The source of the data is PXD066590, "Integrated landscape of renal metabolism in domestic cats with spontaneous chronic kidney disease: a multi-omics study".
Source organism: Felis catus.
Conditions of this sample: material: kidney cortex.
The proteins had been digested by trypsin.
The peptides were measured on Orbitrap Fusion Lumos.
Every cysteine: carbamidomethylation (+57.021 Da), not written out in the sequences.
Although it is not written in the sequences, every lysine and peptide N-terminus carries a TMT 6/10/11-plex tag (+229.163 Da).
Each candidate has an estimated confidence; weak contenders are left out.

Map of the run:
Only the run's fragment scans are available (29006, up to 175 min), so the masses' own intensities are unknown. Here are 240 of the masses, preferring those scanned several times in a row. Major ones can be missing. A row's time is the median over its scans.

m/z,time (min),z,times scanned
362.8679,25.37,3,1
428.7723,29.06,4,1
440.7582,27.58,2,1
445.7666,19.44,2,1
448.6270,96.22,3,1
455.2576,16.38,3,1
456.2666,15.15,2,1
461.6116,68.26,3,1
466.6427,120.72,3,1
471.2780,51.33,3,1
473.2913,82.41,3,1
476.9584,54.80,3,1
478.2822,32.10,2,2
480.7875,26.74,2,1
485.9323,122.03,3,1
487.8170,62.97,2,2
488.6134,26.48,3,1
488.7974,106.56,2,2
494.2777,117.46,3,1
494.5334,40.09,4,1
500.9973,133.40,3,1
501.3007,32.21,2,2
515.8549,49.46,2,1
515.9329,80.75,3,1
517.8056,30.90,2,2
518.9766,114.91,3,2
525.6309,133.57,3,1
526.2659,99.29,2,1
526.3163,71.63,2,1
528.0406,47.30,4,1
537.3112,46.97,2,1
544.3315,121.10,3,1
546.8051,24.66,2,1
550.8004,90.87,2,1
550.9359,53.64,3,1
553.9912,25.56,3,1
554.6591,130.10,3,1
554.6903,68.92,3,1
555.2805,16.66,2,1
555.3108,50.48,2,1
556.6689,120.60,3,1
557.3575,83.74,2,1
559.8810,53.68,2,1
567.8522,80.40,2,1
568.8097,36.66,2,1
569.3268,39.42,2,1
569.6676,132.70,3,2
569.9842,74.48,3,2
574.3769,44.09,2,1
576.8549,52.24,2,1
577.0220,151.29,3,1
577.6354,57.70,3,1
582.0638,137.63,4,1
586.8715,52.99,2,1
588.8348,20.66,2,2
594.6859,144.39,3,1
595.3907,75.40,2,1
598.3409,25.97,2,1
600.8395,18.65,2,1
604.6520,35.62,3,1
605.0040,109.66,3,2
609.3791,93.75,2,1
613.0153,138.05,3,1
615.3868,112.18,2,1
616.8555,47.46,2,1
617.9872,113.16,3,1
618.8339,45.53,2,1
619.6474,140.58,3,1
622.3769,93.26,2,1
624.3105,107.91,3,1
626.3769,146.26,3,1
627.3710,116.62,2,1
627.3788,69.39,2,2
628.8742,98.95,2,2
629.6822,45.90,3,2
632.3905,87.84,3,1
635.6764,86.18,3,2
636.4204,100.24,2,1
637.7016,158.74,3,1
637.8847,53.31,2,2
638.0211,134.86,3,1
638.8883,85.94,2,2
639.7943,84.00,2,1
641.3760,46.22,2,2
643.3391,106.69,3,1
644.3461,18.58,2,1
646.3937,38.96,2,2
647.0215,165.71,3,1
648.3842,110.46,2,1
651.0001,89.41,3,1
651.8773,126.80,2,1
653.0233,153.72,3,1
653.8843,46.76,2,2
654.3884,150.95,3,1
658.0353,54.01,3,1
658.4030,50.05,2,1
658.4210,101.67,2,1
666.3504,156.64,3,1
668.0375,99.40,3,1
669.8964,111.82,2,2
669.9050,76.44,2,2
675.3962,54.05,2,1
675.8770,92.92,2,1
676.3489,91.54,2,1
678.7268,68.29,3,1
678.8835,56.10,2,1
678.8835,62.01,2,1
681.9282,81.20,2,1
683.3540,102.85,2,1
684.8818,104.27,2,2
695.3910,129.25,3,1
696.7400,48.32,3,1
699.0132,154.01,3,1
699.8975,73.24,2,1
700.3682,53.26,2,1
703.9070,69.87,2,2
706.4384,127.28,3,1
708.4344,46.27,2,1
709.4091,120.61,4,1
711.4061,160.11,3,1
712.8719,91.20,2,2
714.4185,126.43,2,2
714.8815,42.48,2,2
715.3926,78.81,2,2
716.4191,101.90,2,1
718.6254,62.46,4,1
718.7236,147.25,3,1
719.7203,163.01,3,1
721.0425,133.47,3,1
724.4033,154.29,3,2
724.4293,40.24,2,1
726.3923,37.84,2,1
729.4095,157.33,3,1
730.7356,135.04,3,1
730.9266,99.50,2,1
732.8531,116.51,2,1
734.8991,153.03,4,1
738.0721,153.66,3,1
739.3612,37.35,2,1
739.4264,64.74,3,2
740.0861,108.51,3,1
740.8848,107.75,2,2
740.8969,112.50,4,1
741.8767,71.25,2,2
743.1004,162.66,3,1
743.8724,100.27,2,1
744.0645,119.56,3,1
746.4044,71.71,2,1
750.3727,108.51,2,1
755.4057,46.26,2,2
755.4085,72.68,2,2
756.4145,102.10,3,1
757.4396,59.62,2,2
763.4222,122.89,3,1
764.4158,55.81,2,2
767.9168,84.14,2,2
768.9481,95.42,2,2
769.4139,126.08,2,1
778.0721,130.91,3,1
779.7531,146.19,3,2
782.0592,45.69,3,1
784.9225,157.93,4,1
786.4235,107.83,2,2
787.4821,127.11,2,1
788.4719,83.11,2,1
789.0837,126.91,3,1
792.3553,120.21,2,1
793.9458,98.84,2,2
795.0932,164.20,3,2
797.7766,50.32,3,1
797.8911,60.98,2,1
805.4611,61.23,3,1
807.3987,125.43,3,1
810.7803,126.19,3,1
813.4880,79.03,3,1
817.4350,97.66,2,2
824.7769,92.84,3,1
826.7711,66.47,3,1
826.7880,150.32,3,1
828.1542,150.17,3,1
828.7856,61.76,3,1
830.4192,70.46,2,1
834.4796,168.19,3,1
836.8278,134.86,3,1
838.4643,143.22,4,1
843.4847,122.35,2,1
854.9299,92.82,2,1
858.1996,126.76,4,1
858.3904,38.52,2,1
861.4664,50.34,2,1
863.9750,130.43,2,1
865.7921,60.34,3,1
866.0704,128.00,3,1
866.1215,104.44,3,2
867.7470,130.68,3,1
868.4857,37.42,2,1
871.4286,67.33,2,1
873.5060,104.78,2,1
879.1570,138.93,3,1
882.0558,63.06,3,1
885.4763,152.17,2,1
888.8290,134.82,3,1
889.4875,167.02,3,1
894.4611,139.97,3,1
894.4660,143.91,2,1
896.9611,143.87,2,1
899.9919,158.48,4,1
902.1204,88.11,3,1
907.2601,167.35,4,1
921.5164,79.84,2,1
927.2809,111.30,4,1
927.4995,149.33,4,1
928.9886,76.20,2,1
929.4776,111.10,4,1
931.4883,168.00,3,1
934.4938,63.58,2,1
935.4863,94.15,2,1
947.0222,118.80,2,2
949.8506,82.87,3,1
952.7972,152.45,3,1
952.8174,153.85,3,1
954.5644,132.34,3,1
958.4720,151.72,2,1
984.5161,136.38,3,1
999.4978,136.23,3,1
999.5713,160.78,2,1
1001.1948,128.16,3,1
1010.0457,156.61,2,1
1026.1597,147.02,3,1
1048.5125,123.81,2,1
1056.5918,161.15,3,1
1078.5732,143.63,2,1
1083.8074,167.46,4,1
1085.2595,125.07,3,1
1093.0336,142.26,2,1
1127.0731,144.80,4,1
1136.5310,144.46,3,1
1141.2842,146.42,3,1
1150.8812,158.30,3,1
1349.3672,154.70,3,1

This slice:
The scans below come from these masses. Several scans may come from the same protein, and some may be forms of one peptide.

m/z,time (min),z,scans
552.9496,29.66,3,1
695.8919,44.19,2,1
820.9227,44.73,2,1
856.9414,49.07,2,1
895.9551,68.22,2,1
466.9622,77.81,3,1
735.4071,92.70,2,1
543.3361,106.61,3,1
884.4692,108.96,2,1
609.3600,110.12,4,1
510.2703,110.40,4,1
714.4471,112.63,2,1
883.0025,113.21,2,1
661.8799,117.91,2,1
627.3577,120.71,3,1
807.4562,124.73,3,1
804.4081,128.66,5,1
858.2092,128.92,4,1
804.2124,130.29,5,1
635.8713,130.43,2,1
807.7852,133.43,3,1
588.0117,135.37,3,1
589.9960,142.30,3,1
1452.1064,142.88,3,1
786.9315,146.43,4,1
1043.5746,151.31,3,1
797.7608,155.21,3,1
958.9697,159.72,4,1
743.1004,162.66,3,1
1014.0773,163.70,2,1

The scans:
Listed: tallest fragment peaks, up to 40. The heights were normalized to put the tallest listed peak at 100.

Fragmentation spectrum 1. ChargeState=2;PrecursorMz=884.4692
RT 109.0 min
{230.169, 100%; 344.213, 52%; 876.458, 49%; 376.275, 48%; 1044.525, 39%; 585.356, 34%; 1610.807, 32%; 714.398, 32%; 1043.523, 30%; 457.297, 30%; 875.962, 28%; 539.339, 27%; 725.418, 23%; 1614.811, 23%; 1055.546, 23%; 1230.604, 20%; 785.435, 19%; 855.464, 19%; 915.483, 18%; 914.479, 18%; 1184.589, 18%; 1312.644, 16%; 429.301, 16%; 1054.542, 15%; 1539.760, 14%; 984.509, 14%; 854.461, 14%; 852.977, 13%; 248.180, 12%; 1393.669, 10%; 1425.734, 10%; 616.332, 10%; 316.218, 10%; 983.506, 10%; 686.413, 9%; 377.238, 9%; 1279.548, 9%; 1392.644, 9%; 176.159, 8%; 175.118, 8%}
Top hit: NLQEAEEWYK
Certainty: 99%
Other candidates: none
Protein: Vimentin (VIM, A0ABI7YXG4)
Assignments:
m/z 230.17: cleaved tag
m/z 344.21: b1
m/z 876.46: precursor-NH3(2+) iso1
m/z 376.28: y1
m/z 1044.53: b7 iso1
m/z 585.36: b3
m/z 714.40: b4
m/z 1043.52: b7
m/z 457.30: b2
m/z 875.96: precursor-NH3(2+)
m/z 539.34: y2
m/z 725.42: y3
m/z 785.44: b5
m/z 915.48: b6 iso1
m/z 914.48: b6
m/z 429.30: a2
m/z 1054.54: y6
m/z 854.46: y4
m/z 316.22: a1
m/z 983.51: y5

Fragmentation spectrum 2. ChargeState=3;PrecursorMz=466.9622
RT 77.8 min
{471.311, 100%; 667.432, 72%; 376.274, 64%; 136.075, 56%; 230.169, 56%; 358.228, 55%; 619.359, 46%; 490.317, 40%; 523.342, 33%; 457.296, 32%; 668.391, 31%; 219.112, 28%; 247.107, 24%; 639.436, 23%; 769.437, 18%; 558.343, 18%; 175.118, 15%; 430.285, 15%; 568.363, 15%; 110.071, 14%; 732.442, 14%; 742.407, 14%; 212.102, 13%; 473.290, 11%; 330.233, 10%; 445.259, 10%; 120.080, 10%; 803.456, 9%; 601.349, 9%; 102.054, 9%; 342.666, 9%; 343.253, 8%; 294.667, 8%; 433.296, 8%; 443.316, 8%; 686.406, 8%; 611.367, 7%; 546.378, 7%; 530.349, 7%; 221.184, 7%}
Top hit: QLIVPNEK
Certainty: 75%
Other candidates: QLIVPENK, probability 10%; anything else, probability 15%
Protein: AP-3 complex subunit beta (AP3B1, A0ABI7Y2X3), if the peptide is right
Assignments for the leading candidate:
m/z 471.31: b2
m/z 376.27: y1
m/z 230.17: cleaved tag
m/z 358.23: b1
m/z 619.36: y3
m/z 330.23: a1
m/z 601.35: y3-H2O
m/z 102.05: immonium E
m/z 443.32: a2

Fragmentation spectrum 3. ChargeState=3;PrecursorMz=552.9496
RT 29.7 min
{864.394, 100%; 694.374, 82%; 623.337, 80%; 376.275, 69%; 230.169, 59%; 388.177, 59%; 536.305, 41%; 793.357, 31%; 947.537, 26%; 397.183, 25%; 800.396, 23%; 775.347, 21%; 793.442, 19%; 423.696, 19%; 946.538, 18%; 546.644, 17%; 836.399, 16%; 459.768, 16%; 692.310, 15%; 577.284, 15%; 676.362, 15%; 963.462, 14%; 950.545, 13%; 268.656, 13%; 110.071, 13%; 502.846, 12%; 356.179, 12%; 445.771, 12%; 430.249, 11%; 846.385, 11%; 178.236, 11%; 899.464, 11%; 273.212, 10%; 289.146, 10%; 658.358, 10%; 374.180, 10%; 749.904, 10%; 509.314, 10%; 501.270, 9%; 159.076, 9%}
Top hit: AEM[+15.9949]DTAVASCK
Certainty: 99%
Other candidates: none
Protein: methylmalonate-semialdehyde dehydrogenase (CoA acylating) (ALDH6A1, A0ABI8AAA9)
Assignments:
m/z 864.39: b6
m/z 694.37: y4
m/z 623.34: y3
m/z 376.28: y1
m/z 230.17: cleaved tag
m/z 536.31: y2
m/z 793.36: b5
m/z 800.40: b6-CH4SO
m/z 775.35: b5-H2O
m/z 793.44: y5
m/z 836.40: a6
m/z 692.31: b4
m/z 577.28: b3
m/z 676.36: y4-H2O
m/z 963.46: b7
m/z 268.66: y2(2+)
m/z 430.25: b2
m/z 846.39: b6-H2O
m/z 899.46: b7-CH4SO
m/z 273.21: a1
m/z 159.08: int(AS)

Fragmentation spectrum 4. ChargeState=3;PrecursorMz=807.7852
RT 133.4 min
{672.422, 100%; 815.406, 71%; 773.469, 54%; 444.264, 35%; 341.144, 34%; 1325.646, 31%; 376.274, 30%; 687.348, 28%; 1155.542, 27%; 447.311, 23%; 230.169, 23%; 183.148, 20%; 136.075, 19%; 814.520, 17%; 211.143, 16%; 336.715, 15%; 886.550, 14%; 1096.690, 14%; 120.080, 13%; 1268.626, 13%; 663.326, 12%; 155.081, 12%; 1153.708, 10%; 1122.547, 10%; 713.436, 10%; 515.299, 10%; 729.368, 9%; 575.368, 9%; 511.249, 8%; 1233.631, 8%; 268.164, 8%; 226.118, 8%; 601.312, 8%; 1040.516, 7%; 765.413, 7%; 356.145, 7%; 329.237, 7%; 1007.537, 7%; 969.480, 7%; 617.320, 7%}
Top hit: VN[+0.9840]AGDQPGADLGPLITPQAK
Certainty: 99%
Other candidates: none
Protein: methylmalonate-semialdehyde dehydrogenase (CoA acylating) (ALDH6A1, A0ABI8AAA9)
Assignments:
m/z 672.42: y4
m/z 815.41: b6
m/z 773.47: y5
m/z 444.26: b2
m/z 341.14: int(DQP)
m/z 1325.65: b12
m/z 376.27: y1
m/z 687.35: b5
m/z 1155.54: b10
m/z 447.31: y2
m/z 230.17: cleaved tag
m/z 183.15: int(PL-CO)
m/z 211.14: int(PL)
m/z 336.72: y4(2+)
m/z 886.55: y6
m/z 1096.69: y8
m/z 1268.63: b11
m/z 155.08: int(PG)
m/z 1153.71: y9
m/z 515.30: b3
m/z 575.37: y3
m/z 511.25: int(PGADLG)
m/z 268.16: int(LGP)
m/z 226.12: int(QP)
m/z 1040.52: b9
m/z 329.24: b1
m/z 969.48: b8

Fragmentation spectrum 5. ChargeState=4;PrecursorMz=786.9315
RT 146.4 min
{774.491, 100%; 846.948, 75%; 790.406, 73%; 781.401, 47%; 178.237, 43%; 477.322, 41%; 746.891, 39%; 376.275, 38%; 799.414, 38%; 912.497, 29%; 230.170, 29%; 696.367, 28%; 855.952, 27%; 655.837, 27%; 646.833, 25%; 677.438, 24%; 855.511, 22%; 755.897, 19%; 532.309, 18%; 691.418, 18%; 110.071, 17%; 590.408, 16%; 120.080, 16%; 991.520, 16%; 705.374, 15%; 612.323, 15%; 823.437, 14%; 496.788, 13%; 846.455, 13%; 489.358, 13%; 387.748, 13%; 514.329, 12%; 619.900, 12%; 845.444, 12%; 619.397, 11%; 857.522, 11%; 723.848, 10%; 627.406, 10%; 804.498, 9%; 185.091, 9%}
Top hit: GLQVVEHACSVTSLLLGETM[+15.9949]PSITK
Certainty: 99%
Other candidates: none
Protein: methylmalonate-semialdehyde dehydrogenase (CoA acylating) (ALDH6A1, A0ABI8AAA9)
Assignments:
m/z 774.49: y5
m/z 846.95: b14-H2O(2+)
m/z 790.41: b13-H2O(2+)
m/z 477.32: y2
m/z 746.89: b12-H2O(2+)
m/z 376.28: y1
m/z 799.41: b13(2+)
m/z 912.50: b15(2+)
m/z 230.17: cleaved tag
m/z 696.37: b11-H2O(2+)
m/z 855.95: b14(2+)
m/z 655.84: b10(2+)
m/z 646.83: b10-H2O(2+)
m/z 677.44: y4
m/z 855.51: b6
m/z 755.90: b12(2+)
m/z 532.31: b8(2+)
m/z 110.07: immonium H
m/z 590.41: y3
m/z 705.37: b11(2+)
m/z 612.32: b9(2+)
m/z 496.79: b7(2+)
m/z 387.75: y5(2+)
m/z 857.52: y6-CH4SO
m/z 627.41: b4
m/z 185.09: int(PS)

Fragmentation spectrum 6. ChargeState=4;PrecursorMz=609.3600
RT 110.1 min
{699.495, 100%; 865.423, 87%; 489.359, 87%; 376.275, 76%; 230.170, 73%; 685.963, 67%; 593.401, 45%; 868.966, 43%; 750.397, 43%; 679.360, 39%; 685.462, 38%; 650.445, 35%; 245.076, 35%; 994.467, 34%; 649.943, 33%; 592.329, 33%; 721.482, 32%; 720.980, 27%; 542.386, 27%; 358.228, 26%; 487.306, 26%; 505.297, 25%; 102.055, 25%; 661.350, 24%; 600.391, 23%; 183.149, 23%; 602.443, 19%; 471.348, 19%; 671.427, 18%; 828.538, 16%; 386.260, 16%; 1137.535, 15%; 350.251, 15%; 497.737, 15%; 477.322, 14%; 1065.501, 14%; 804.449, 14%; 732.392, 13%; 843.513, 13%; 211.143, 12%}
Top hit: unassigned

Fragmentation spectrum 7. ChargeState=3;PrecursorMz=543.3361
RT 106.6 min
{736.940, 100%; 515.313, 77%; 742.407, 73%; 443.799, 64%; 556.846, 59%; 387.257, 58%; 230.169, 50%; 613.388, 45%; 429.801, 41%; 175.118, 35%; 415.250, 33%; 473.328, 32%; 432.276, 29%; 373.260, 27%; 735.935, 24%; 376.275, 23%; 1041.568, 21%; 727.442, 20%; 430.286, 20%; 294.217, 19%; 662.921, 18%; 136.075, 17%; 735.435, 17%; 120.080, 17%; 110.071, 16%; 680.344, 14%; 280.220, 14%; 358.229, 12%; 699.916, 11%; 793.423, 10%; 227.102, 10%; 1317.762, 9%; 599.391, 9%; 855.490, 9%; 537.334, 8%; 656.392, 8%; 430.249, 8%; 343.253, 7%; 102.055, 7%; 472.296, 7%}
Top hit: KWLPELVER
Certainty: 99%
Other candidates: none
Protein: methylmalonate-semialdehyde dehydrogenase (CoA acylating) (ALDH6A1, A0ABI8AAA9)
Assignments:
m/z 742.41: y6
m/z 443.80: b3(2+)
m/z 556.85: b5(2+)
m/z 387.26: b2(2+)
m/z 230.17: cleaved tag
m/z 613.39: b6(2+)
m/z 175.12: y1
m/z 1041.57: y8
m/z 727.44: b8(2+)
m/z 294.22: b1(2+)
m/z 662.92: b7(2+)
m/z 855.49: y7
m/z 537.33: precursor-H2O(3+)
m/z 102.06: immonium E

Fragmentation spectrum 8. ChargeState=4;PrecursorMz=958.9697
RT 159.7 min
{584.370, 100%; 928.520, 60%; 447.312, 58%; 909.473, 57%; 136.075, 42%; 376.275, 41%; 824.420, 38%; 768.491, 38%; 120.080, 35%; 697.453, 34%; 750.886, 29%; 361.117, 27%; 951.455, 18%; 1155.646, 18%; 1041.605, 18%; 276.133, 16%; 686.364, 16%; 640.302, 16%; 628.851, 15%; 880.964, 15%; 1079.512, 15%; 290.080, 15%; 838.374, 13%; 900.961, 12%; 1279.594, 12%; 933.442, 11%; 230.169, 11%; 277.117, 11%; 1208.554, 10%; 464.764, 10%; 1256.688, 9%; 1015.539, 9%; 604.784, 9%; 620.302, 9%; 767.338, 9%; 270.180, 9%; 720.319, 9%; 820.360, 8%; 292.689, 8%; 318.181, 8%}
Top hit: unassigned

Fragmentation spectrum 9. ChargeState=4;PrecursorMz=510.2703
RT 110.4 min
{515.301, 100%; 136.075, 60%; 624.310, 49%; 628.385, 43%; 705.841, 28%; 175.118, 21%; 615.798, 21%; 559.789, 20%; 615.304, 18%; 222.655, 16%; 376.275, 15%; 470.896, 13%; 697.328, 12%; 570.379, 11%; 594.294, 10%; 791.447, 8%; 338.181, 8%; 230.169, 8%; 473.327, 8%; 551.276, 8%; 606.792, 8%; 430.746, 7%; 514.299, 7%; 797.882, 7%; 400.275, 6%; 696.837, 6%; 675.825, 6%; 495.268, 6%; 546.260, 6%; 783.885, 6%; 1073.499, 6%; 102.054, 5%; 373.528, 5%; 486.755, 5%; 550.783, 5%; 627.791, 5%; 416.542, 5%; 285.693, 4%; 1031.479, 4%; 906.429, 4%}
Top hit: LGDLYEEEMRELRR
Certainty: 99%
Other candidates: none
Protein: Vimentin (VIM, A0ABI7YXG4)
Assignments:
m/z 515.30: b3
m/z 136.08: immonium Y
m/z 624.31: y9(2+)
m/z 628.39: b4
m/z 705.84: y10(2+)
m/z 175.12: y1
m/z 615.80: y9-NH3(2+)
m/z 559.79: y8(2+)
m/z 615.30: y9-H2O(2+)
m/z 222.66: y3(2+)
m/z 470.90: y10(3+)
m/z 697.33: y10-NH3(2+)
m/z 791.45: b5
m/z 230.17: cleaved tag
m/z 551.28: y8-NH3(2+)
m/z 430.75: y6(2+)
m/z 797.88: b11(2+)
m/z 400.28: b2
m/z 696.84: y10-H2O(2+)
m/z 495.27: y7(2+)
m/z 102.05: immonium E
m/z 373.53: y8(3+)
m/z 486.76: y7-NH3(2+)
m/z 550.78: y8-H2O(2+)
m/z 416.54: y9(3+)

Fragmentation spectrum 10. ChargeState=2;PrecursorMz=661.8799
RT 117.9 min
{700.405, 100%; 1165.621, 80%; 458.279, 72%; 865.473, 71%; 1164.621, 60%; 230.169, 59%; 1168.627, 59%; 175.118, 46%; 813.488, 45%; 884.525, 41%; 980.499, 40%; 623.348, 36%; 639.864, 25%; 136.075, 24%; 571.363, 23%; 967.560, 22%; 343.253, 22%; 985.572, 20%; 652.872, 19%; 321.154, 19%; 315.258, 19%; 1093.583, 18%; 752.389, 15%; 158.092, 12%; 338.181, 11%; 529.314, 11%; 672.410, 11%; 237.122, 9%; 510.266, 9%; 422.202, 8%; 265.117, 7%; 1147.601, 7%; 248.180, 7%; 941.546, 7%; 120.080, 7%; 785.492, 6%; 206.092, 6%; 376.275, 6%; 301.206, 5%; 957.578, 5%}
Top hit: LDIEIATYR
Certainty: 98%
Other candidates: none
Protein: Vimentin (VIM, A0ABI7YXG4)
Assignments:
m/z 700.41: b4
m/z 458.28: b2
m/z 865.47: y7
m/z 230.17: cleaved tag
m/z 175.12: y1
m/z 813.49: b5
m/z 884.53: b6
m/z 980.50: y8
m/z 623.35: y5
m/z 136.08: immonium Y
m/z 571.36: b3
m/z 967.56: b7-H2O
m/z 343.25: b1
m/z 985.57: b7
m/z 652.87: precursor-H2O(2+)
m/z 321.15: y2-NH3
m/z 315.26: a1
m/z 752.39: y6
m/z 158.09: y1-NH3
m/z 338.18: y2
m/z 672.41: a4
m/z 237.12: int(TY-CO)
m/z 510.27: y4
m/z 422.20: y3-NH3
m/z 265.12: int(TY)
m/z 785.49: a5
m/z 957.58: a7

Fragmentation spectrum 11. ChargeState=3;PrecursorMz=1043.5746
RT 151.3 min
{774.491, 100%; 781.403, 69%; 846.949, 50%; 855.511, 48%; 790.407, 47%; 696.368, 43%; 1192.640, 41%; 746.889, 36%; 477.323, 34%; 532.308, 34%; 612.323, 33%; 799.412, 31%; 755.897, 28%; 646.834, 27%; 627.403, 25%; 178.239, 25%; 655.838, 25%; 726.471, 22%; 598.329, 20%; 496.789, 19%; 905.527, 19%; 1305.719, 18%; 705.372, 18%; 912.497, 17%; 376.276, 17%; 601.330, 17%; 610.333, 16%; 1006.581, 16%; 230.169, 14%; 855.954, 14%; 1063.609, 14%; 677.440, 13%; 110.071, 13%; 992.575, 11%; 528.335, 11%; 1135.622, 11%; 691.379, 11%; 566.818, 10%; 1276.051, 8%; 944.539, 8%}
Relative to scan 5, the neutral mass is about 15.99 Da lighter. Recurring here: that scan's b12(2+), b13(2+), b14(2+), b15(2+), y1, y2, y4 and y5.
Top hit: GLQVVEHACSVTSLLLGETMPSITK
Certainty: 99%
Other candidates: none
Protein: methylmalonate-semialdehyde dehydrogenase (CoA acylating) (ALDH6A1, A0ABI8AAA9)
Assignments:
m/z 774.49: y5
m/z 846.95: b14-H2O(2+)
m/z 855.51: b6
m/z 790.41: b13-H2O(2+)
m/z 696.37: b11-H2O(2+)
m/z 1192.64: y9
m/z 746.89: b12-H2O(2+)
m/z 477.32: y2
m/z 532.31: b8(2+)
m/z 612.32: b9(2+)
m/z 799.41: b13(2+)
m/z 755.90: b12(2+)
m/z 646.83: b10-H2O(2+)
m/z 627.40: b4
m/z 655.84: b10(2+)
m/z 726.47: b5
m/z 496.79: b7(2+)
m/z 905.53: y6
m/z 1305.72: y10
m/z 705.37: b11(2+)
m/z 912.50: b15(2+)
m/z 376.28: y1
m/z 1006.58: y7
m/z 230.17: cleaved tag
m/z 855.95: b14(2+)
m/z 1063.61: b8
m/z 677.44: y4
m/z 110.07: immonium H
m/z 992.58: b7
m/z 528.34: b3
m/z 1135.62: y8
m/z 944.54: y16-H2O(2+)

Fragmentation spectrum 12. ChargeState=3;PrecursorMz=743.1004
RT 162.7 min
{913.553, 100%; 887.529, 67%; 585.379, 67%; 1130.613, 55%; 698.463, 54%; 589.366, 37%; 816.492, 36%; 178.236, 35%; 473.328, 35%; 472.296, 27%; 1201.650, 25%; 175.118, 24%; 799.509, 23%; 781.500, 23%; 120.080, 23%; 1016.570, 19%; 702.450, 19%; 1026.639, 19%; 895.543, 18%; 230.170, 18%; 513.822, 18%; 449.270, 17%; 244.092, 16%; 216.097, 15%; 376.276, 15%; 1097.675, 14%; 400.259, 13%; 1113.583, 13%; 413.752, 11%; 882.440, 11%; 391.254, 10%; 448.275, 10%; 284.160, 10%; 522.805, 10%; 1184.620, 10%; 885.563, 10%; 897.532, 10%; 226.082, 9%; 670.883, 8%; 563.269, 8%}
Top hit: LEILTNLANEANISTLLR
Certainty: 99%
Other candidates: none
Protein: AP-3 complex subunit beta (AP3B1, A0ABI7Y2X3)
Assignments:
m/z 913.55: b6
m/z 887.53: y8
m/z 585.38: b3
m/z 1130.61: y10
m/z 698.46: b4
m/z 589.37: y5
m/z 816.49: y7
m/z 472.30: b2
m/z 1201.65: y11
m/z 175.12: y1
m/z 799.51: b5
m/z 781.50: b5-H2O
m/z 1016.57: y9
m/z 702.45: y6
m/z 1026.64: b7
m/z 895.54: b6-H2O
m/z 230.17: cleaved tag
m/z 244.09: int(NE)
m/z 216.10: int(TN)
m/z 1097.68: b8
m/z 1113.58: y10-NH3
m/z 1184.62: y11-NH3
m/z 885.56: a6
m/z 226.08: int(NE-H2O)

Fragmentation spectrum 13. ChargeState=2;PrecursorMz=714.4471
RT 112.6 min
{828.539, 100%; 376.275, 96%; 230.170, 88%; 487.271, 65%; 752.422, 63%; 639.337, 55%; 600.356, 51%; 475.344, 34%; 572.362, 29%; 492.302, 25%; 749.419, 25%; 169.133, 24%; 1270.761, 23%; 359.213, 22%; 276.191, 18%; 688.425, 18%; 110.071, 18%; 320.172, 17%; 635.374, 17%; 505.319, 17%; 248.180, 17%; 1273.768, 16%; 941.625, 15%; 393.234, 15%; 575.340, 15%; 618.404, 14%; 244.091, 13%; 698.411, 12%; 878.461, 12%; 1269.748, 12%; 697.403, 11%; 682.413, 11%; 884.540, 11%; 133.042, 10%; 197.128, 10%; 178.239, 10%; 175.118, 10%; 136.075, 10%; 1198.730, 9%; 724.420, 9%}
Top hit: EQIPLLEK
Certainty: 99%
Other candidates: none
Protein: Metabolism of cobalamin associated A (MMAA, A0ABI7ZM88)
Assignments:
m/z 828.54: y5
m/z 376.28: y1
m/z 230.17: cleaved tag
m/z 487.27: b2
m/z 600.36: b3
m/z 572.36: a3
m/z 359.21: b1
m/z 505.32: y2
m/z 941.63: y6
m/z 618.40: y3
m/z 697.40: b4
Another precursor seems to contribute: YVM[+15.9949]LPVADQENCVK (3+), giving y2 475.34, b2 492.30, y3 635.37, b3 639.34, y4 749.42, b4 752.42, y5 878.46

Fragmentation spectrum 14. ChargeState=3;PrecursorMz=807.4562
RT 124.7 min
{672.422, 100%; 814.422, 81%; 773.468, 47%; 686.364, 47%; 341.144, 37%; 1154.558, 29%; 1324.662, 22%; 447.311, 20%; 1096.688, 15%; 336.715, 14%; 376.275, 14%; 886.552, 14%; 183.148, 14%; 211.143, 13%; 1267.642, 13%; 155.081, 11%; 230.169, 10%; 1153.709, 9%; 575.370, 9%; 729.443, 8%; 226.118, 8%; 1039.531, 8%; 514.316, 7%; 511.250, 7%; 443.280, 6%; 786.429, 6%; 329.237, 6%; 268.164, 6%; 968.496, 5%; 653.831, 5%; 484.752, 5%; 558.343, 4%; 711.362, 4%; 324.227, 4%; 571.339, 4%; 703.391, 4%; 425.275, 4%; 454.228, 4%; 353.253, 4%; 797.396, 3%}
Compared with scan 4, the neutral mass is about 0.99 Da lighter. Recurring here: that scan's y2, y3, y4, y4(2+), y5, y6, y8 and y9. Shifted by that mass: that scan's b2 to 443.28, b3 to 514.32, b5 to 686.36, b6 to 814.42, b8 to 968.50.
Top hit: VNAGDQPGADLGPLITPQAK
Certainty: 99%
Other candidates: none
Protein: methylmalonate-semialdehyde dehydrogenase (CoA acylating) (ALDH6A1, A0ABI8AAA9)
Assignments:
m/z 672.42: y4
m/z 814.42: b6
m/z 773.47: y5
m/z 686.36: b5
m/z 341.14: int(DQP)
m/z 1154.56: b10
m/z 1324.66: b12
m/z 447.31: y2
m/z 1096.69: y8
m/z 336.72: y4(2+)
m/z 376.28: y1
m/z 886.55: y6
m/z 183.15: int(PL-CO)
m/z 211.14: int(PL)
m/z 1267.64: b11
m/z 155.08: int(PG)
m/z 230.17: cleaved tag
m/z 1153.71: y9
m/z 575.37: y3
m/z 226.12: int(QP)
m/z 1039.53: b9
m/z 514.32: b3
m/z 511.25: int(PGADLG)
m/z 443.28: b2
m/z 786.43: a6
m/z 329.24: b1
m/z 268.16: int(LGP)
m/z 968.50: b8
m/z 558.34: y3-NH3
m/z 324.23: int(PLI)
m/z 571.34: b4
m/z 425.28: int(PLIT)
m/z 454.23: int(PGADL)
m/z 797.40: b6-NH3

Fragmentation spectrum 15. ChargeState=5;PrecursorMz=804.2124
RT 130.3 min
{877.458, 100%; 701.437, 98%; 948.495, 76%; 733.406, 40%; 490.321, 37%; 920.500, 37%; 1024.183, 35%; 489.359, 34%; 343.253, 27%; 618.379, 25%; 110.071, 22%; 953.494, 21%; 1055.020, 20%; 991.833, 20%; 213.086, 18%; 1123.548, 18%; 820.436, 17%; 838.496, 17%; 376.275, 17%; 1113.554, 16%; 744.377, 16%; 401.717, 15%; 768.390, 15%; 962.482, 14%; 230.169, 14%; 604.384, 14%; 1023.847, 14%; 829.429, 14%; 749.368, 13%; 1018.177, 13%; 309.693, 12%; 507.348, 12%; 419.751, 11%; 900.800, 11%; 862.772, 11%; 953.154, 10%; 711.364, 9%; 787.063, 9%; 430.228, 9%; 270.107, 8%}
Top hit: LFQDSGAPDGTLNIIHGQHEAVNFICDHPDIK
Certainty: 99%
Other candidates: none
Protein: methylmalonate-semialdehyde dehydrogenase (CoA acylating) (ALDH6A1, A0ABI8AAA9)
Assignments:
m/z 877.46: b6
m/z 701.44: y4
m/z 948.50: b7
m/z 733.41: b4
m/z 490.32: b2
m/z 920.50: a7
m/z 1024.18: y25(3+) iso1
m/z 489.36: y2
m/z 343.25: b1
m/z 618.38: b3
m/z 110.07: immonium H
m/z 953.49: y23(3+) iso1
m/z 1055.02: y16(2+)
m/z 213.09: int(PD)
m/z 1123.55: y17(2+)
m/z 820.44: b5
m/z 838.50: y5
m/z 376.28: y1
m/z 1113.55: y7
m/z 744.38: y10(2+)
m/z 962.48: y14(2+)
m/z 230.17: cleaved tag
m/z 604.38: y3
m/z 1023.85: y25(3+)
m/z 829.43: y12(2+)
m/z 749.37: y17(3+)
m/z 419.75: y5(2+)
m/z 862.77: y20(3+)
m/z 953.15: y23(3+)
m/z 787.06: y18(3+)
m/z 270.11: int(PDG)

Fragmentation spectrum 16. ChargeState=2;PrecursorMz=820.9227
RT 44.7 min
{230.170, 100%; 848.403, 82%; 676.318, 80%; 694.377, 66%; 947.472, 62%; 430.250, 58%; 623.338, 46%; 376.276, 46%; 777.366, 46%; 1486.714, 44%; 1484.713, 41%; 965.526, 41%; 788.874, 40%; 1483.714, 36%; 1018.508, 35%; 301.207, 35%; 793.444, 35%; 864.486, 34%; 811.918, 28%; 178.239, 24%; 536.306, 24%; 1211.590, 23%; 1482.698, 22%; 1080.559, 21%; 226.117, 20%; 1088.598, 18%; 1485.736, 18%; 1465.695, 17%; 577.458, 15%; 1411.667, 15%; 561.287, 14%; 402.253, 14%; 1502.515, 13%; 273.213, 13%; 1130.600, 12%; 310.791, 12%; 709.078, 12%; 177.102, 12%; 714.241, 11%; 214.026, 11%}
Against scan 3, this peptide measures about 16.00 Da lighter. Recurring here: that scan's b2, y1, y2, y3, y4 and y5. Shifted by that mass: that scan's b3 to 561.29, b4 to 676.32, b5 to 777.37, b6 to 848.40, b7 to 947.47.
Top hit: AEMDTAVASCK
Certainty: 99%
Other candidates: none
Protein: methylmalonate-semialdehyde dehydrogenase (CoA acylating) (ALDH6A1, A0ABI8AAA9)
Assignments:
m/z 230.17: cleaved tag
m/z 848.40: b6
m/z 676.32: b4
m/z 694.38: y4
m/z 947.47: b7
m/z 430.25: b2
m/z 623.34: y3
m/z 376.28: y1
m/z 777.37: b5
m/z 965.53: y7
m/z 1018.51: b8
m/z 301.21: b1
m/z 793.44: y5
m/z 864.49: y6
m/z 811.92: precursor-H2O(2+)
m/z 536.31: y2
m/z 1211.59: y9
m/z 1080.56: y8
m/z 561.29: b3
m/z 402.25: a2
m/z 273.21: a1

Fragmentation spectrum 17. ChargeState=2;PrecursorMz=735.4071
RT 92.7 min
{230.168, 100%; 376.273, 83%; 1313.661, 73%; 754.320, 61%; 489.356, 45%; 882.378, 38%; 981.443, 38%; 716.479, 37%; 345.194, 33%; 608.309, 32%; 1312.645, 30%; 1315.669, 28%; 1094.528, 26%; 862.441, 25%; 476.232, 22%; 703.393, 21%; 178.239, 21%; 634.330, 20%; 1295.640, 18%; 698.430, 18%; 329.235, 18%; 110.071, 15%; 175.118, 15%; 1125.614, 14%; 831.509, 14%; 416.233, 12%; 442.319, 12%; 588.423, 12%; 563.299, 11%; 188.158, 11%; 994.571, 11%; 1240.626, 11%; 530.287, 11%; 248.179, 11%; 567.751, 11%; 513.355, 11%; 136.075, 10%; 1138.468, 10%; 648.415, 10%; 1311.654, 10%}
Top hit: DMYDQVLK
Certainty: 99%
Other candidates: none
Protein: Acetyl-CoA carboxylase 1 (ACACA, A0ABI8ACI9)
Assignments:
m/z 230.17: cleaved tag
m/z 376.27: y1
m/z 754.32: b4
m/z 489.36: y2
m/z 882.38: b5
m/z 981.44: b6
m/z 716.48: y4
m/z 345.19: b1
m/z 1094.53: b7
m/z 476.23: b2
m/z 1125.61: y7
m/z 831.51: y5
m/z 588.42: y3
m/z 994.57: y6
m/z 136.08: immonium Y

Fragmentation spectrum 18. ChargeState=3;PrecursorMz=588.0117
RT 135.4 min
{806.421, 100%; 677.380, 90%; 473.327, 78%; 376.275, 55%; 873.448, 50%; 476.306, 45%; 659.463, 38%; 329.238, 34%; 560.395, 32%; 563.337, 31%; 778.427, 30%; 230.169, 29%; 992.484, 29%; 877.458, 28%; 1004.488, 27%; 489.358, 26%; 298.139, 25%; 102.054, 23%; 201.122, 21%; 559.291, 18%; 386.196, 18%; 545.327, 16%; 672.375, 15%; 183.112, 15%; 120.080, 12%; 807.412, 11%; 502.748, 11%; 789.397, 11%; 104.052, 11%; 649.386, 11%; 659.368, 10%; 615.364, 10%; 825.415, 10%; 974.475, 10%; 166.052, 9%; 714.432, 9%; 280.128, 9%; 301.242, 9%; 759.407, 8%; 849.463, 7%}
Top hit: EEAISNMVVALK
Certainty: 99%
Other candidates: none
Protein: Acetyl-CoA carboxylase 1 (ACACA, A0ABI8ACI9)
Assignments:
m/z 376.28: y1
m/z 873.45: b6
m/z 659.46: y4
m/z 560.40: y3
m/z 230.17: cleaved tag
m/z 1004.49: b7
m/z 489.36: y2
m/z 102.05: immonium E
m/z 559.29: b3
m/z 672.38: b4
m/z 104.05: immonium M
m/z 759.41: b5

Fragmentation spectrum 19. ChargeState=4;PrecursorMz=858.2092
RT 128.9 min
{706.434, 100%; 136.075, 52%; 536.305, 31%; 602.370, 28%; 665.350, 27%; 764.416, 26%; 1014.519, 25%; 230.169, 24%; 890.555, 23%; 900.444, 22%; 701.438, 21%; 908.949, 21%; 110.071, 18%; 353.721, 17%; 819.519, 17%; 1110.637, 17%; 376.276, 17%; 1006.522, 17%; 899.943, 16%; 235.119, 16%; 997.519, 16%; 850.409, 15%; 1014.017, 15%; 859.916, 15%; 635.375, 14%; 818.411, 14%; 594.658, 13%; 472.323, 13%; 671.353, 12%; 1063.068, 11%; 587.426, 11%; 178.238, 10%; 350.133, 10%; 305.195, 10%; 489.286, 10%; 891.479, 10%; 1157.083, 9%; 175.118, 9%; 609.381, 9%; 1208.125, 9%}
Top hit: KPFPINHGETSDETLLEDAIEVCK
Certainty: 90%
Other candidates: none
Protein: Ubiquitin carboxyl-terminal hydrolase (UCHL3, A0ABI7VZW3)
Assignments:
m/z 536.31: y2
m/z 764.42: y4
m/z 230.17: cleaved tag
m/z 110.07: immonium H
m/z 376.28: y1
m/z 1006.52: b14(2+)
m/z 997.52: b14-H2O(2+)
m/z 635.38: y3
m/z 594.66: b12(3+)
m/z 671.35: b14(3+)
m/z 1063.07: b15(2+)
m/z 587.43: b1
m/z 891.48: b12(2+)
Another precursor seems to contribute: TTGIVM[+15.9949]DSGDGVTHTVPIYEGYALPHAILR (4+), giving y1 175.12, y4 472.32, b3 489.29, b4 602.37, y5 609.38, b5 701.44, y6 706.43, y7 819.52, y8 890.56, y10 1110.64

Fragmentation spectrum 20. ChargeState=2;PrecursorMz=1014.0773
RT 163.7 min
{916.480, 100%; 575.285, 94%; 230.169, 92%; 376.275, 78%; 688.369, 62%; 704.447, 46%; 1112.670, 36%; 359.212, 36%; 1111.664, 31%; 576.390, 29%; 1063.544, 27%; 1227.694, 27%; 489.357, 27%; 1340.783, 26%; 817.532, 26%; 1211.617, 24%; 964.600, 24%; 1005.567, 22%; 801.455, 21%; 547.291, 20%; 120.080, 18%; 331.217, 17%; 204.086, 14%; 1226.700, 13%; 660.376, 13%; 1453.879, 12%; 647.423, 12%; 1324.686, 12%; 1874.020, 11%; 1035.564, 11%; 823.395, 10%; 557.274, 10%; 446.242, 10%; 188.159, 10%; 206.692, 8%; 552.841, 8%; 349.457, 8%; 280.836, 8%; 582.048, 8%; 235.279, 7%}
Top hit: ESEIIDFFLGASLK
Certainty: 99%
Other candidates: none
Protein: Small ribosomal subunit protein uS5 (RPS2, A0ABI7WAC1)
Assignments:
m/z 916.48: b6
m/z 575.29: b3
m/z 230.17: cleaved tag
m/z 376.28: y1
m/z 688.37: b4
m/z 704.45: y5
m/z 1112.67: y8 iso1
m/z 359.21: b1
m/z 1111.66: y8
m/z 576.39: y3
m/z 1063.54: b7
m/z 489.36: y2
m/z 817.53: y6
m/z 964.60: y7
m/z 1005.57: precursor-NH3(2+)
m/z 801.46: b5
m/z 547.29: a3
m/z 120.08: immonium F
m/z 331.22: a1
m/z 1226.70: y9
m/z 660.38: a4
m/z 647.42: y4
m/z 557.27: b3-H2O
m/z 446.24: b2

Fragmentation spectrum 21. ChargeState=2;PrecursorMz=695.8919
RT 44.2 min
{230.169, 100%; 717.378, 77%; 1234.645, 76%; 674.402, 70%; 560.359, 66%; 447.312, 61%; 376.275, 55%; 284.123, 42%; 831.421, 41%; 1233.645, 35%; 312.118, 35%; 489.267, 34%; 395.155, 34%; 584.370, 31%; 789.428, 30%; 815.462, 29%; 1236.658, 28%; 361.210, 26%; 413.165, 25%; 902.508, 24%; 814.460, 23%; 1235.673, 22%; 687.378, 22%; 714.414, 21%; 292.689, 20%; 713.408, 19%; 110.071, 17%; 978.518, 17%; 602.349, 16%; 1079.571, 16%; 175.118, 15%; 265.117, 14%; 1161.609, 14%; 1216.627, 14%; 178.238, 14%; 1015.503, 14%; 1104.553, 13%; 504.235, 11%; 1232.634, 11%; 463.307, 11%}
Top hit: MQLDNPSK
Certainty: 99%
Other candidates: none
Protein: Acetyl-CoA carboxylase 1 (ACACA, A0ABI8ACI9)
Assignments:
m/z 230.17: cleaved tag
m/z 717.38: b4
m/z 674.40: y4
m/z 560.36: y3
m/z 376.28: y1
m/z 831.42: b5
m/z 489.27: b2
m/z 789.43: y5
m/z 361.21: b1
m/z 902.51: y6
m/z 687.38: precursor-NH3(2+)
m/z 602.35: b3
m/z 1015.50: b7
m/z 463.31: y2

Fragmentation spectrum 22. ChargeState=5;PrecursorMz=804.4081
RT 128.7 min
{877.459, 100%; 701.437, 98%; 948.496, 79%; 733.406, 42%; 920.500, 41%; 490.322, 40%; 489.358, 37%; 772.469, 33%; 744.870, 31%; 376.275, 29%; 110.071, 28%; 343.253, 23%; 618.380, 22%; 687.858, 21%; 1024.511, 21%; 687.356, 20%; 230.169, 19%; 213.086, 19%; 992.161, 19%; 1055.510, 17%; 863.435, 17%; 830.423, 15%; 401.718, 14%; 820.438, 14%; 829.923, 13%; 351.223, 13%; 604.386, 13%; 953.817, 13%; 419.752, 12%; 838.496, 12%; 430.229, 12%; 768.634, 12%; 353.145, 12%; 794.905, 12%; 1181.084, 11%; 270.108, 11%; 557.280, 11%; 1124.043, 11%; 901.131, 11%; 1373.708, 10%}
Against scan 15, this peptide measures about 0.98 Da heavier. Shared peaks include scan 15's b6, b7, y1, y2, y3, y4, y5 and y5(2+). Moved by the same mass, divided by the ion's charge: scan 15's y10(2+) to 744.87, y12(2+) to 829.92, y16(2+) to 1055.51, y17(2+) to 1124.04.
Top hit: LFQDSGAPDGTLNIIHGQHEAVN[+0.9840]FICDHPDIK
Certainty: 80%
Other candidates: LFQDSGAPDGTLNIIHGQ[+0.9840]HEAVNFICDHPDIK, probability 10%
Protein: methylmalonate-semialdehyde dehydrogenase (CoA acylating) (ALDH6A1, A0ABI8AAA9)
Assignments for the leading candidate:
m/z 877.46: b6
m/z 701.44: y4
m/z 948.50: b7
m/z 733.41: b4
m/z 920.50: a7
m/z 490.32: b2
m/z 489.36: y2
m/z 744.87: y10(2+)
m/z 376.28: y1
m/z 110.07: immonium H
m/z 343.25: b1
m/z 618.38: b3
m/z 687.86: y9(2+) iso1
m/z 687.36: y9(2+)
m/z 230.17: cleaved tag
m/z 213.09: int(PD)
m/z 1055.51: y16(2+)
m/z 830.42: y12(2+) iso1
m/z 820.44: b5
m/z 829.92: y12(2+)
m/z 351.22: y4(2+)
m/z 604.39: y3
m/z 419.75: y5(2+)
m/z 838.50: y5
m/z 270.11: int(PDG)
m/z 557.28: y7(2+)
m/z 1124.04: y17(2+)
m/z 1373.71: y9

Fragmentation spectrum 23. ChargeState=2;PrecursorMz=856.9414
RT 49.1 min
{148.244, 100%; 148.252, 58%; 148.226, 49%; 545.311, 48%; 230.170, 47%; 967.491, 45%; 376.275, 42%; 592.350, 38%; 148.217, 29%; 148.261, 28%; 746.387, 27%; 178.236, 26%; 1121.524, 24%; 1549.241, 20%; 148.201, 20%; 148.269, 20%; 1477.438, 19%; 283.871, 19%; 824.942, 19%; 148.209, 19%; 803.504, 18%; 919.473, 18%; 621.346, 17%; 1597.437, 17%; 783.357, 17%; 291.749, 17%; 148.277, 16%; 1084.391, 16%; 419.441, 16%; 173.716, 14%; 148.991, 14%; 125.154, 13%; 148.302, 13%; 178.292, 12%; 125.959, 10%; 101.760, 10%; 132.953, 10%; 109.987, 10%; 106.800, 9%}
Top hit: SIDSNPYDTDK
Certainty: 90%
Other candidates: none
Protein: Vesicle-fusing ATPase (NSF, A0ABI7Y1H0)
Assignments:
m/z 545.31: b3
m/z 230.17: cleaved tag
m/z 967.49: y6
m/z 376.28: y1
m/z 592.35: y3
m/z 746.39: b5
m/z 1121.52: b8

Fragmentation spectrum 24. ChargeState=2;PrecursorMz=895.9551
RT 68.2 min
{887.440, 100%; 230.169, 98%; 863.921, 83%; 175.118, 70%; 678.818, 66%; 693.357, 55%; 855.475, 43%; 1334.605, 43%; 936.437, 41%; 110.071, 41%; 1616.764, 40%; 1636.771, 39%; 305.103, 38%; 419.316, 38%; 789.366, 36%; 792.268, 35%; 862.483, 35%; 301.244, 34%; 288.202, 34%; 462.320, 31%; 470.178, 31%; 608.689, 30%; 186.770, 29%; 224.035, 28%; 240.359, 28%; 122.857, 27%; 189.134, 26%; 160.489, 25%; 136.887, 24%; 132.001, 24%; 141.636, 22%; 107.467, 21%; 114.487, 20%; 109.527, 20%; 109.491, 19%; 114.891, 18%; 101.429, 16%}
Top hit: VQNFHQDEELFR
Certainty: 90%
Other candidates: none
Protein: phytanoyl-CoA dioxygenase (PHYH, A0ABI7XLN2)
Assignments:
m/z 887.44: precursor-NH3(2+)
m/z 230.17: cleaved tag
m/z 175.12: y1
m/z 678.82: b9(2+)
m/z 693.36: y5
m/z 855.48: b5
m/z 1334.61: y10
m/z 936.44: y7
m/z 110.07: immonium H
m/z 1616.76: b11
m/z 301.24: a1

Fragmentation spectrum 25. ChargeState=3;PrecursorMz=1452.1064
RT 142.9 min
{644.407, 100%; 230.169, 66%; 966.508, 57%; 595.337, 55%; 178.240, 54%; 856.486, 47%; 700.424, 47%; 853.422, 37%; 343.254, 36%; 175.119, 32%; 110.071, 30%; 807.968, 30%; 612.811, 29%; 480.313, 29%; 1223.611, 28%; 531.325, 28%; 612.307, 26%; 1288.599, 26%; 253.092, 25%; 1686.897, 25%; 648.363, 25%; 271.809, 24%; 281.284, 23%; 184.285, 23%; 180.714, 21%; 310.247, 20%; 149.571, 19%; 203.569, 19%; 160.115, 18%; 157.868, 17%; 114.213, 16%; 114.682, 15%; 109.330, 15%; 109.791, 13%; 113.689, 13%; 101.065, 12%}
Top hit: LHDEEIQELQAQIQDQHVQIDVDVSKPDLTAALR with an M+1 precursor
Certainty: 80%
Other candidates: anything else, probability 20%
Protein: Vimentin (VIM, A0ABI7YXG4), if the peptide is right
Assignments:
m/z 644.41: y6
m/z 230.17: cleaved tag
m/z 966.51: b6
m/z 595.34: b3
m/z 856.49: y8
m/z 700.42: y11(2+)
m/z 853.42: b5
m/z 343.25: b1
m/z 175.12: y1
m/z 110.07: immonium H
m/z 612.81: b8(2+) iso1
m/z 480.31: b2
m/z 1223.61: b8
m/z 531.33: y5
m/z 612.31: b8(2+)
m/z 253.09: int(HD)

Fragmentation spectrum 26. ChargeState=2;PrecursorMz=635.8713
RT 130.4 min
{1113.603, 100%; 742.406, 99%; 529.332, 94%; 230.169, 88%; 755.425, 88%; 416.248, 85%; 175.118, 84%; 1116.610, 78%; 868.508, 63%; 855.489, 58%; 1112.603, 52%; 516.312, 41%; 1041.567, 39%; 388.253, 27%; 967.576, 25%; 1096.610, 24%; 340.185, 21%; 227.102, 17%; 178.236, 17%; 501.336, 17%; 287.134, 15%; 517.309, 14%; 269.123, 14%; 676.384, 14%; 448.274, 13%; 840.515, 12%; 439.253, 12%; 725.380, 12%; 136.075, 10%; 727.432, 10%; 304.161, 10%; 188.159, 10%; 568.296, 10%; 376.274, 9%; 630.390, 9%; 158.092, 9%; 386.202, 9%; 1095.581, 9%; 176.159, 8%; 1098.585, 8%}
Against scan 7, the neutral mass is about 357.26 Da lighter. The peaks in common include that scan's y1, y6 and y7.
Top hit: WLPELVER
Certainty: 99%
Other candidates: none
Protein: methylmalonate-semialdehyde dehydrogenase (CoA acylating) (ALDH6A1, A0ABI8AAA9)
Assignments:
m/z 742.41: y6
m/z 529.33: b2
m/z 230.17: cleaved tag
m/z 755.43: b4
m/z 416.25: b1
m/z 175.12: y1
m/z 868.51: b5
m/z 855.49: y7
m/z 516.31: y4
m/z 388.25: a1
m/z 967.58: b6
m/z 1096.61: b7
m/z 340.19: int(LPE)
m/z 227.10: int(PE)
m/z 501.34: a2
m/z 287.13: y2-NH3
m/z 840.52: a5
m/z 439.25: int(PELV)
m/z 725.38: y6-NH3
m/z 727.43: a4
m/z 304.16: y2
m/z 568.30: int(PELVE)
m/z 158.09: y1-NH3
m/z 386.20: y3-NH3

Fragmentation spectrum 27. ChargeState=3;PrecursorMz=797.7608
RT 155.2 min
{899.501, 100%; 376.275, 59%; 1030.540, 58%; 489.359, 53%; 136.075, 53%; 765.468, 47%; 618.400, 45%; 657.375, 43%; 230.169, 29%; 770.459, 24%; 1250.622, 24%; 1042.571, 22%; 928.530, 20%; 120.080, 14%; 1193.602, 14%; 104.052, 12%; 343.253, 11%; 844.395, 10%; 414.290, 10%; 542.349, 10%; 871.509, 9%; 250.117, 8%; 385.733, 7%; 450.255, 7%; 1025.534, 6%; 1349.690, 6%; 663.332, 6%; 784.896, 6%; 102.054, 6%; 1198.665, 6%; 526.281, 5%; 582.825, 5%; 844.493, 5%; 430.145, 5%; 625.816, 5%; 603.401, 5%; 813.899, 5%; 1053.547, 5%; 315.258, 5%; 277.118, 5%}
Top hit: IAQDLEMYGVNYFEIK
Certainty: 99%
Other candidates: none
Protein: FERM domain-containing protein (RDX, A0ABI7XKC6)
Assignments:
m/z 899.50: b6
m/z 376.28: y1
m/z 1030.54: b7
m/z 489.36: y2
m/z 136.08: immonium Y
m/z 765.47: y4
m/z 618.40: y3
m/z 657.38: b4
m/z 230.17: cleaved tag
m/z 770.46: b5
m/z 1250.62: b9
m/z 1042.57: y6
m/z 928.53: y5
m/z 120.08: immonium F
m/z 1193.60: b8
m/z 104.05: immonium M
m/z 343.25: b1
m/z 414.29: b2
m/z 542.35: b3
m/z 871.51: a6
m/z 1349.69: b10
m/z 102.05: immonium E
m/z 1198.67: y8
m/z 315.26: a1
m/z 277.12: int(FE)

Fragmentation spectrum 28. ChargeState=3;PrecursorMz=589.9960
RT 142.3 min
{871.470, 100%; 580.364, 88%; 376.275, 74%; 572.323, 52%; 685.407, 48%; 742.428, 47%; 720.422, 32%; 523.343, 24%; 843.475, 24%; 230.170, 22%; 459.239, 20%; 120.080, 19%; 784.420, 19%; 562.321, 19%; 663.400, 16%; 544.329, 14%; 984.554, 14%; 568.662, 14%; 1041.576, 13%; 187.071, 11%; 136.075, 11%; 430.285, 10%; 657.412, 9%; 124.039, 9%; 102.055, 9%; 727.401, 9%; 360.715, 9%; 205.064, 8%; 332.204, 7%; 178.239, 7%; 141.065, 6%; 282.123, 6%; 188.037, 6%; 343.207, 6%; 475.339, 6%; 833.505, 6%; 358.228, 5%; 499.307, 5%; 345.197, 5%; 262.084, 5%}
Top hit: DNLLGELGM[+15.9949]GFK
Certainty: 99%
Other candidates: none
Protein: short-chain acyl-CoA dehydrogenase (ACADS, A0ABI7YVR7)
Assignments:
m/z 871.47: b6
m/z 580.36: y3
m/z 376.28: y1
m/z 572.32: b3
m/z 685.41: b4
m/z 742.43: b5
m/z 720.42: y5-CH4SO
m/z 523.34: y2
m/z 843.48: a6
m/z 230.17: cleaved tag
m/z 459.24: b2
m/z 120.08: immonium F
m/z 784.42: y5
m/z 663.40: y4-CH4SO
m/z 544.33: a3
m/z 984.55: b7
m/z 568.66: precursor-CH4SO(3+)
m/z 1041.58: b8
m/z 187.07: int(GE)
m/z 657.41: a4
m/z 102.06: immonium E
m/z 727.40: y4
m/z 205.06: int(GM[+15.9949])
m/z 833.51: y6-CH4SO
m/z 345.20: b1
m/z 262.08: int(GM[+15.9949]G)

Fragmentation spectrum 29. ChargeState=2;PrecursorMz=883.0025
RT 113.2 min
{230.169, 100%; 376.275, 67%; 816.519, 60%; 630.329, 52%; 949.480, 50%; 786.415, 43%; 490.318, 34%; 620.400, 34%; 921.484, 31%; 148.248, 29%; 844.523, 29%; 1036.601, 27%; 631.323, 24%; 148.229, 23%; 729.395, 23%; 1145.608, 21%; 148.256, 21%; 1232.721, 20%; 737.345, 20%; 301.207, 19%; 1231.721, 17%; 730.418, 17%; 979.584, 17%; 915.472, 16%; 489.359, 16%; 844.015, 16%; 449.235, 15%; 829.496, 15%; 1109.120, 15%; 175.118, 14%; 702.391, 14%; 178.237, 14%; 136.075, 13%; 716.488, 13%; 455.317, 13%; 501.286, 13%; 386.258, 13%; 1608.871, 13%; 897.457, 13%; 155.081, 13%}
Top hit: AAEEVGYPVMIK
Certainty: 99%
Other candidates: none
Protein: Acetyl-CoA carboxylase 1 (ACACA, A0ABI8ACI9)
Assignments:
m/z 230.17: cleaved tag
m/z 376.28: y1
m/z 816.52: y5
m/z 630.33: b4
m/z 949.48: b7
m/z 786.42: b6
m/z 620.40: y3
m/z 921.48: a7
m/z 1036.60: y7
m/z 729.40: b5
m/z 1145.61: b9
m/z 301.21: b1
m/z 979.58: y6
m/z 489.36: y2
m/z 136.08: immonium Y
m/z 501.29: b3

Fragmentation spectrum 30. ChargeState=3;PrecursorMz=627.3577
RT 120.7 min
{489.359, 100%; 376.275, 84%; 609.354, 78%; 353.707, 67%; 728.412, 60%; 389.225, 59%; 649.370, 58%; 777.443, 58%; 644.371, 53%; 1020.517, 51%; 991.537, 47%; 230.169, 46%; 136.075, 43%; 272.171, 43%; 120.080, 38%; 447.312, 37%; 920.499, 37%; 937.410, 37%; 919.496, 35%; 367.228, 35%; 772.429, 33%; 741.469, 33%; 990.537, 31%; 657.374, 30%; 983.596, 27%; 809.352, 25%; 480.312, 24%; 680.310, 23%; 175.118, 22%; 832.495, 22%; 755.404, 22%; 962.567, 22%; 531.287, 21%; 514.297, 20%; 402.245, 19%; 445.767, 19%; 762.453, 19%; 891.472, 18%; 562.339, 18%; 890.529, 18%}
Top hit: HLEPALAFQLELNR
Certainty: 99%
Other candidates: none
Protein: Acetyl-CoA carboxylase 1 (ACACA, A0ABI8ACI9)
Assignments:
m/z 609.35: b3
m/z 353.71: b4(2+)
m/z 389.23: b5(2+)
m/z 777.44: b5
m/z 644.37: y5
m/z 230.17: cleaved tag
m/z 120.08: immonium F
m/z 920.50: y7 iso1
m/z 919.50: y7
m/z 367.23: b1
m/z 772.43: y6
m/z 990.54: y8
m/z 480.31: b2
m/z 175.12: y1
m/z 755.40: y6-NH3
m/z 531.29: y4
m/z 402.25: y3
m/z 445.77: b6(2+)
m/z 890.53: b6
Another precursor seems to contribute: DM[+15.9949]TSEQLDDILK (3+), giving y1 376.28, y2 489.36, b4 680.31, b5 809.35, y5 832.50, b6 937.41

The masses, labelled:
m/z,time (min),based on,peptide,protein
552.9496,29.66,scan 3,AEM[+15.9949]DTAVASCK,ALDH6A1
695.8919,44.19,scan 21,MQLDNPSK,ACACA
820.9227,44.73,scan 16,AEMDTAVASCK,ALDH6A1
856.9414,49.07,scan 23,SIDSNPYDTDK,NSF
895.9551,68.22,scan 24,VQNFHQDEELFR,PHYH
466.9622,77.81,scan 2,QLIVPNEK (uncertain),"AP3B1, if the peptide is right"
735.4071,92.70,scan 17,DMYDQVLK,ACACA
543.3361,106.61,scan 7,KWLPELVER,ALDH6A1
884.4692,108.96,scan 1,NLQEAEEWYK,VIM
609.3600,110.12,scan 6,not assigned,-
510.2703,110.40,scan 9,LGDLYEEEMRELRR,VIM
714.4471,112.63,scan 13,EQIPLLEK,MMAA
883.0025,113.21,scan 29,AAEEVGYPVMIK,ACACA
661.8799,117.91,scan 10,LDIEIATYR,VIM
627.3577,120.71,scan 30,HLEPALAFQLELNR,ACACA
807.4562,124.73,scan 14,VNAGDQPGADLGPLITPQAK,ALDH6A1
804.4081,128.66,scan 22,LFQDSGAPDGTLNIIHGQHEAVN[+0.9840]FICDHPDIK (site uncertain),ALDH6A1
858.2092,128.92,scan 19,KPFPINHGETSDETLLEDAIEVCK,UCHL3
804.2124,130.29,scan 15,LFQDSGAPDGTLNIIHGQHEAVNFICDHPDIK,ALDH6A1
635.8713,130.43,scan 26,WLPELVER,ALDH6A1
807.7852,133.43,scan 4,VN[+0.9840]AGDQPGADLGPLITPQAK,ALDH6A1
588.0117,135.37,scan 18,EEAISNMVVALK,ACACA
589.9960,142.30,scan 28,DNLLGELGM[+15.9949]GFK,ACADS
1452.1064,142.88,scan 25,LHDEEIQELQAQIQDQHVQIDVDVSKPDLTAALR with an M+1 precursor (uncertain),"VIM, if the peptide is right"
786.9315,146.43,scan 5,GLQVVEHACSVTSLLLGETM[+15.9949]PSITK,ALDH6A1
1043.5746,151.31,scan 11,GLQVVEHACSVTSLLLGETMPSITK,ALDH6A1
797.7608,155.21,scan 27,IAQDLEMYGVNYFEIK,RDX
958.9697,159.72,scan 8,not assigned,-
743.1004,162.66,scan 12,LEILTNLANEANISTLLR,AP3B1
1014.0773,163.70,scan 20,ESEIIDFFLGASLK,RPS2

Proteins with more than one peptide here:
- Scans 1, 9 and 10: 3 peptides of Vimentin (VIM, A0ABI7YXG4). These scans cover residues 146-159, 283-292 and 393-401 of its 466 residues. Scan 25 may belong here too.
- Scans 3, 4, 5, 7, 11, 14, 15, 16, 22 and 26: 6 peptides of methylmalonate-semialdehyde dehydrogenase (CoA acylating) (ALDH6A1, A0ABI8AAA9). These scans cover residues 112-122, 176-200, 259-290, 366-374 and 380-399 of its 570 residues.
- Scans 17, 18, 21, 29 and 30: 5 peptides of Acetyl-CoA carboxylase 1 (ACACA, A0ABI8ACI9). These scans cover residues 339-350, 607-618, 857-864, 1411-1424 and 2094-2101 of its 2385 residues.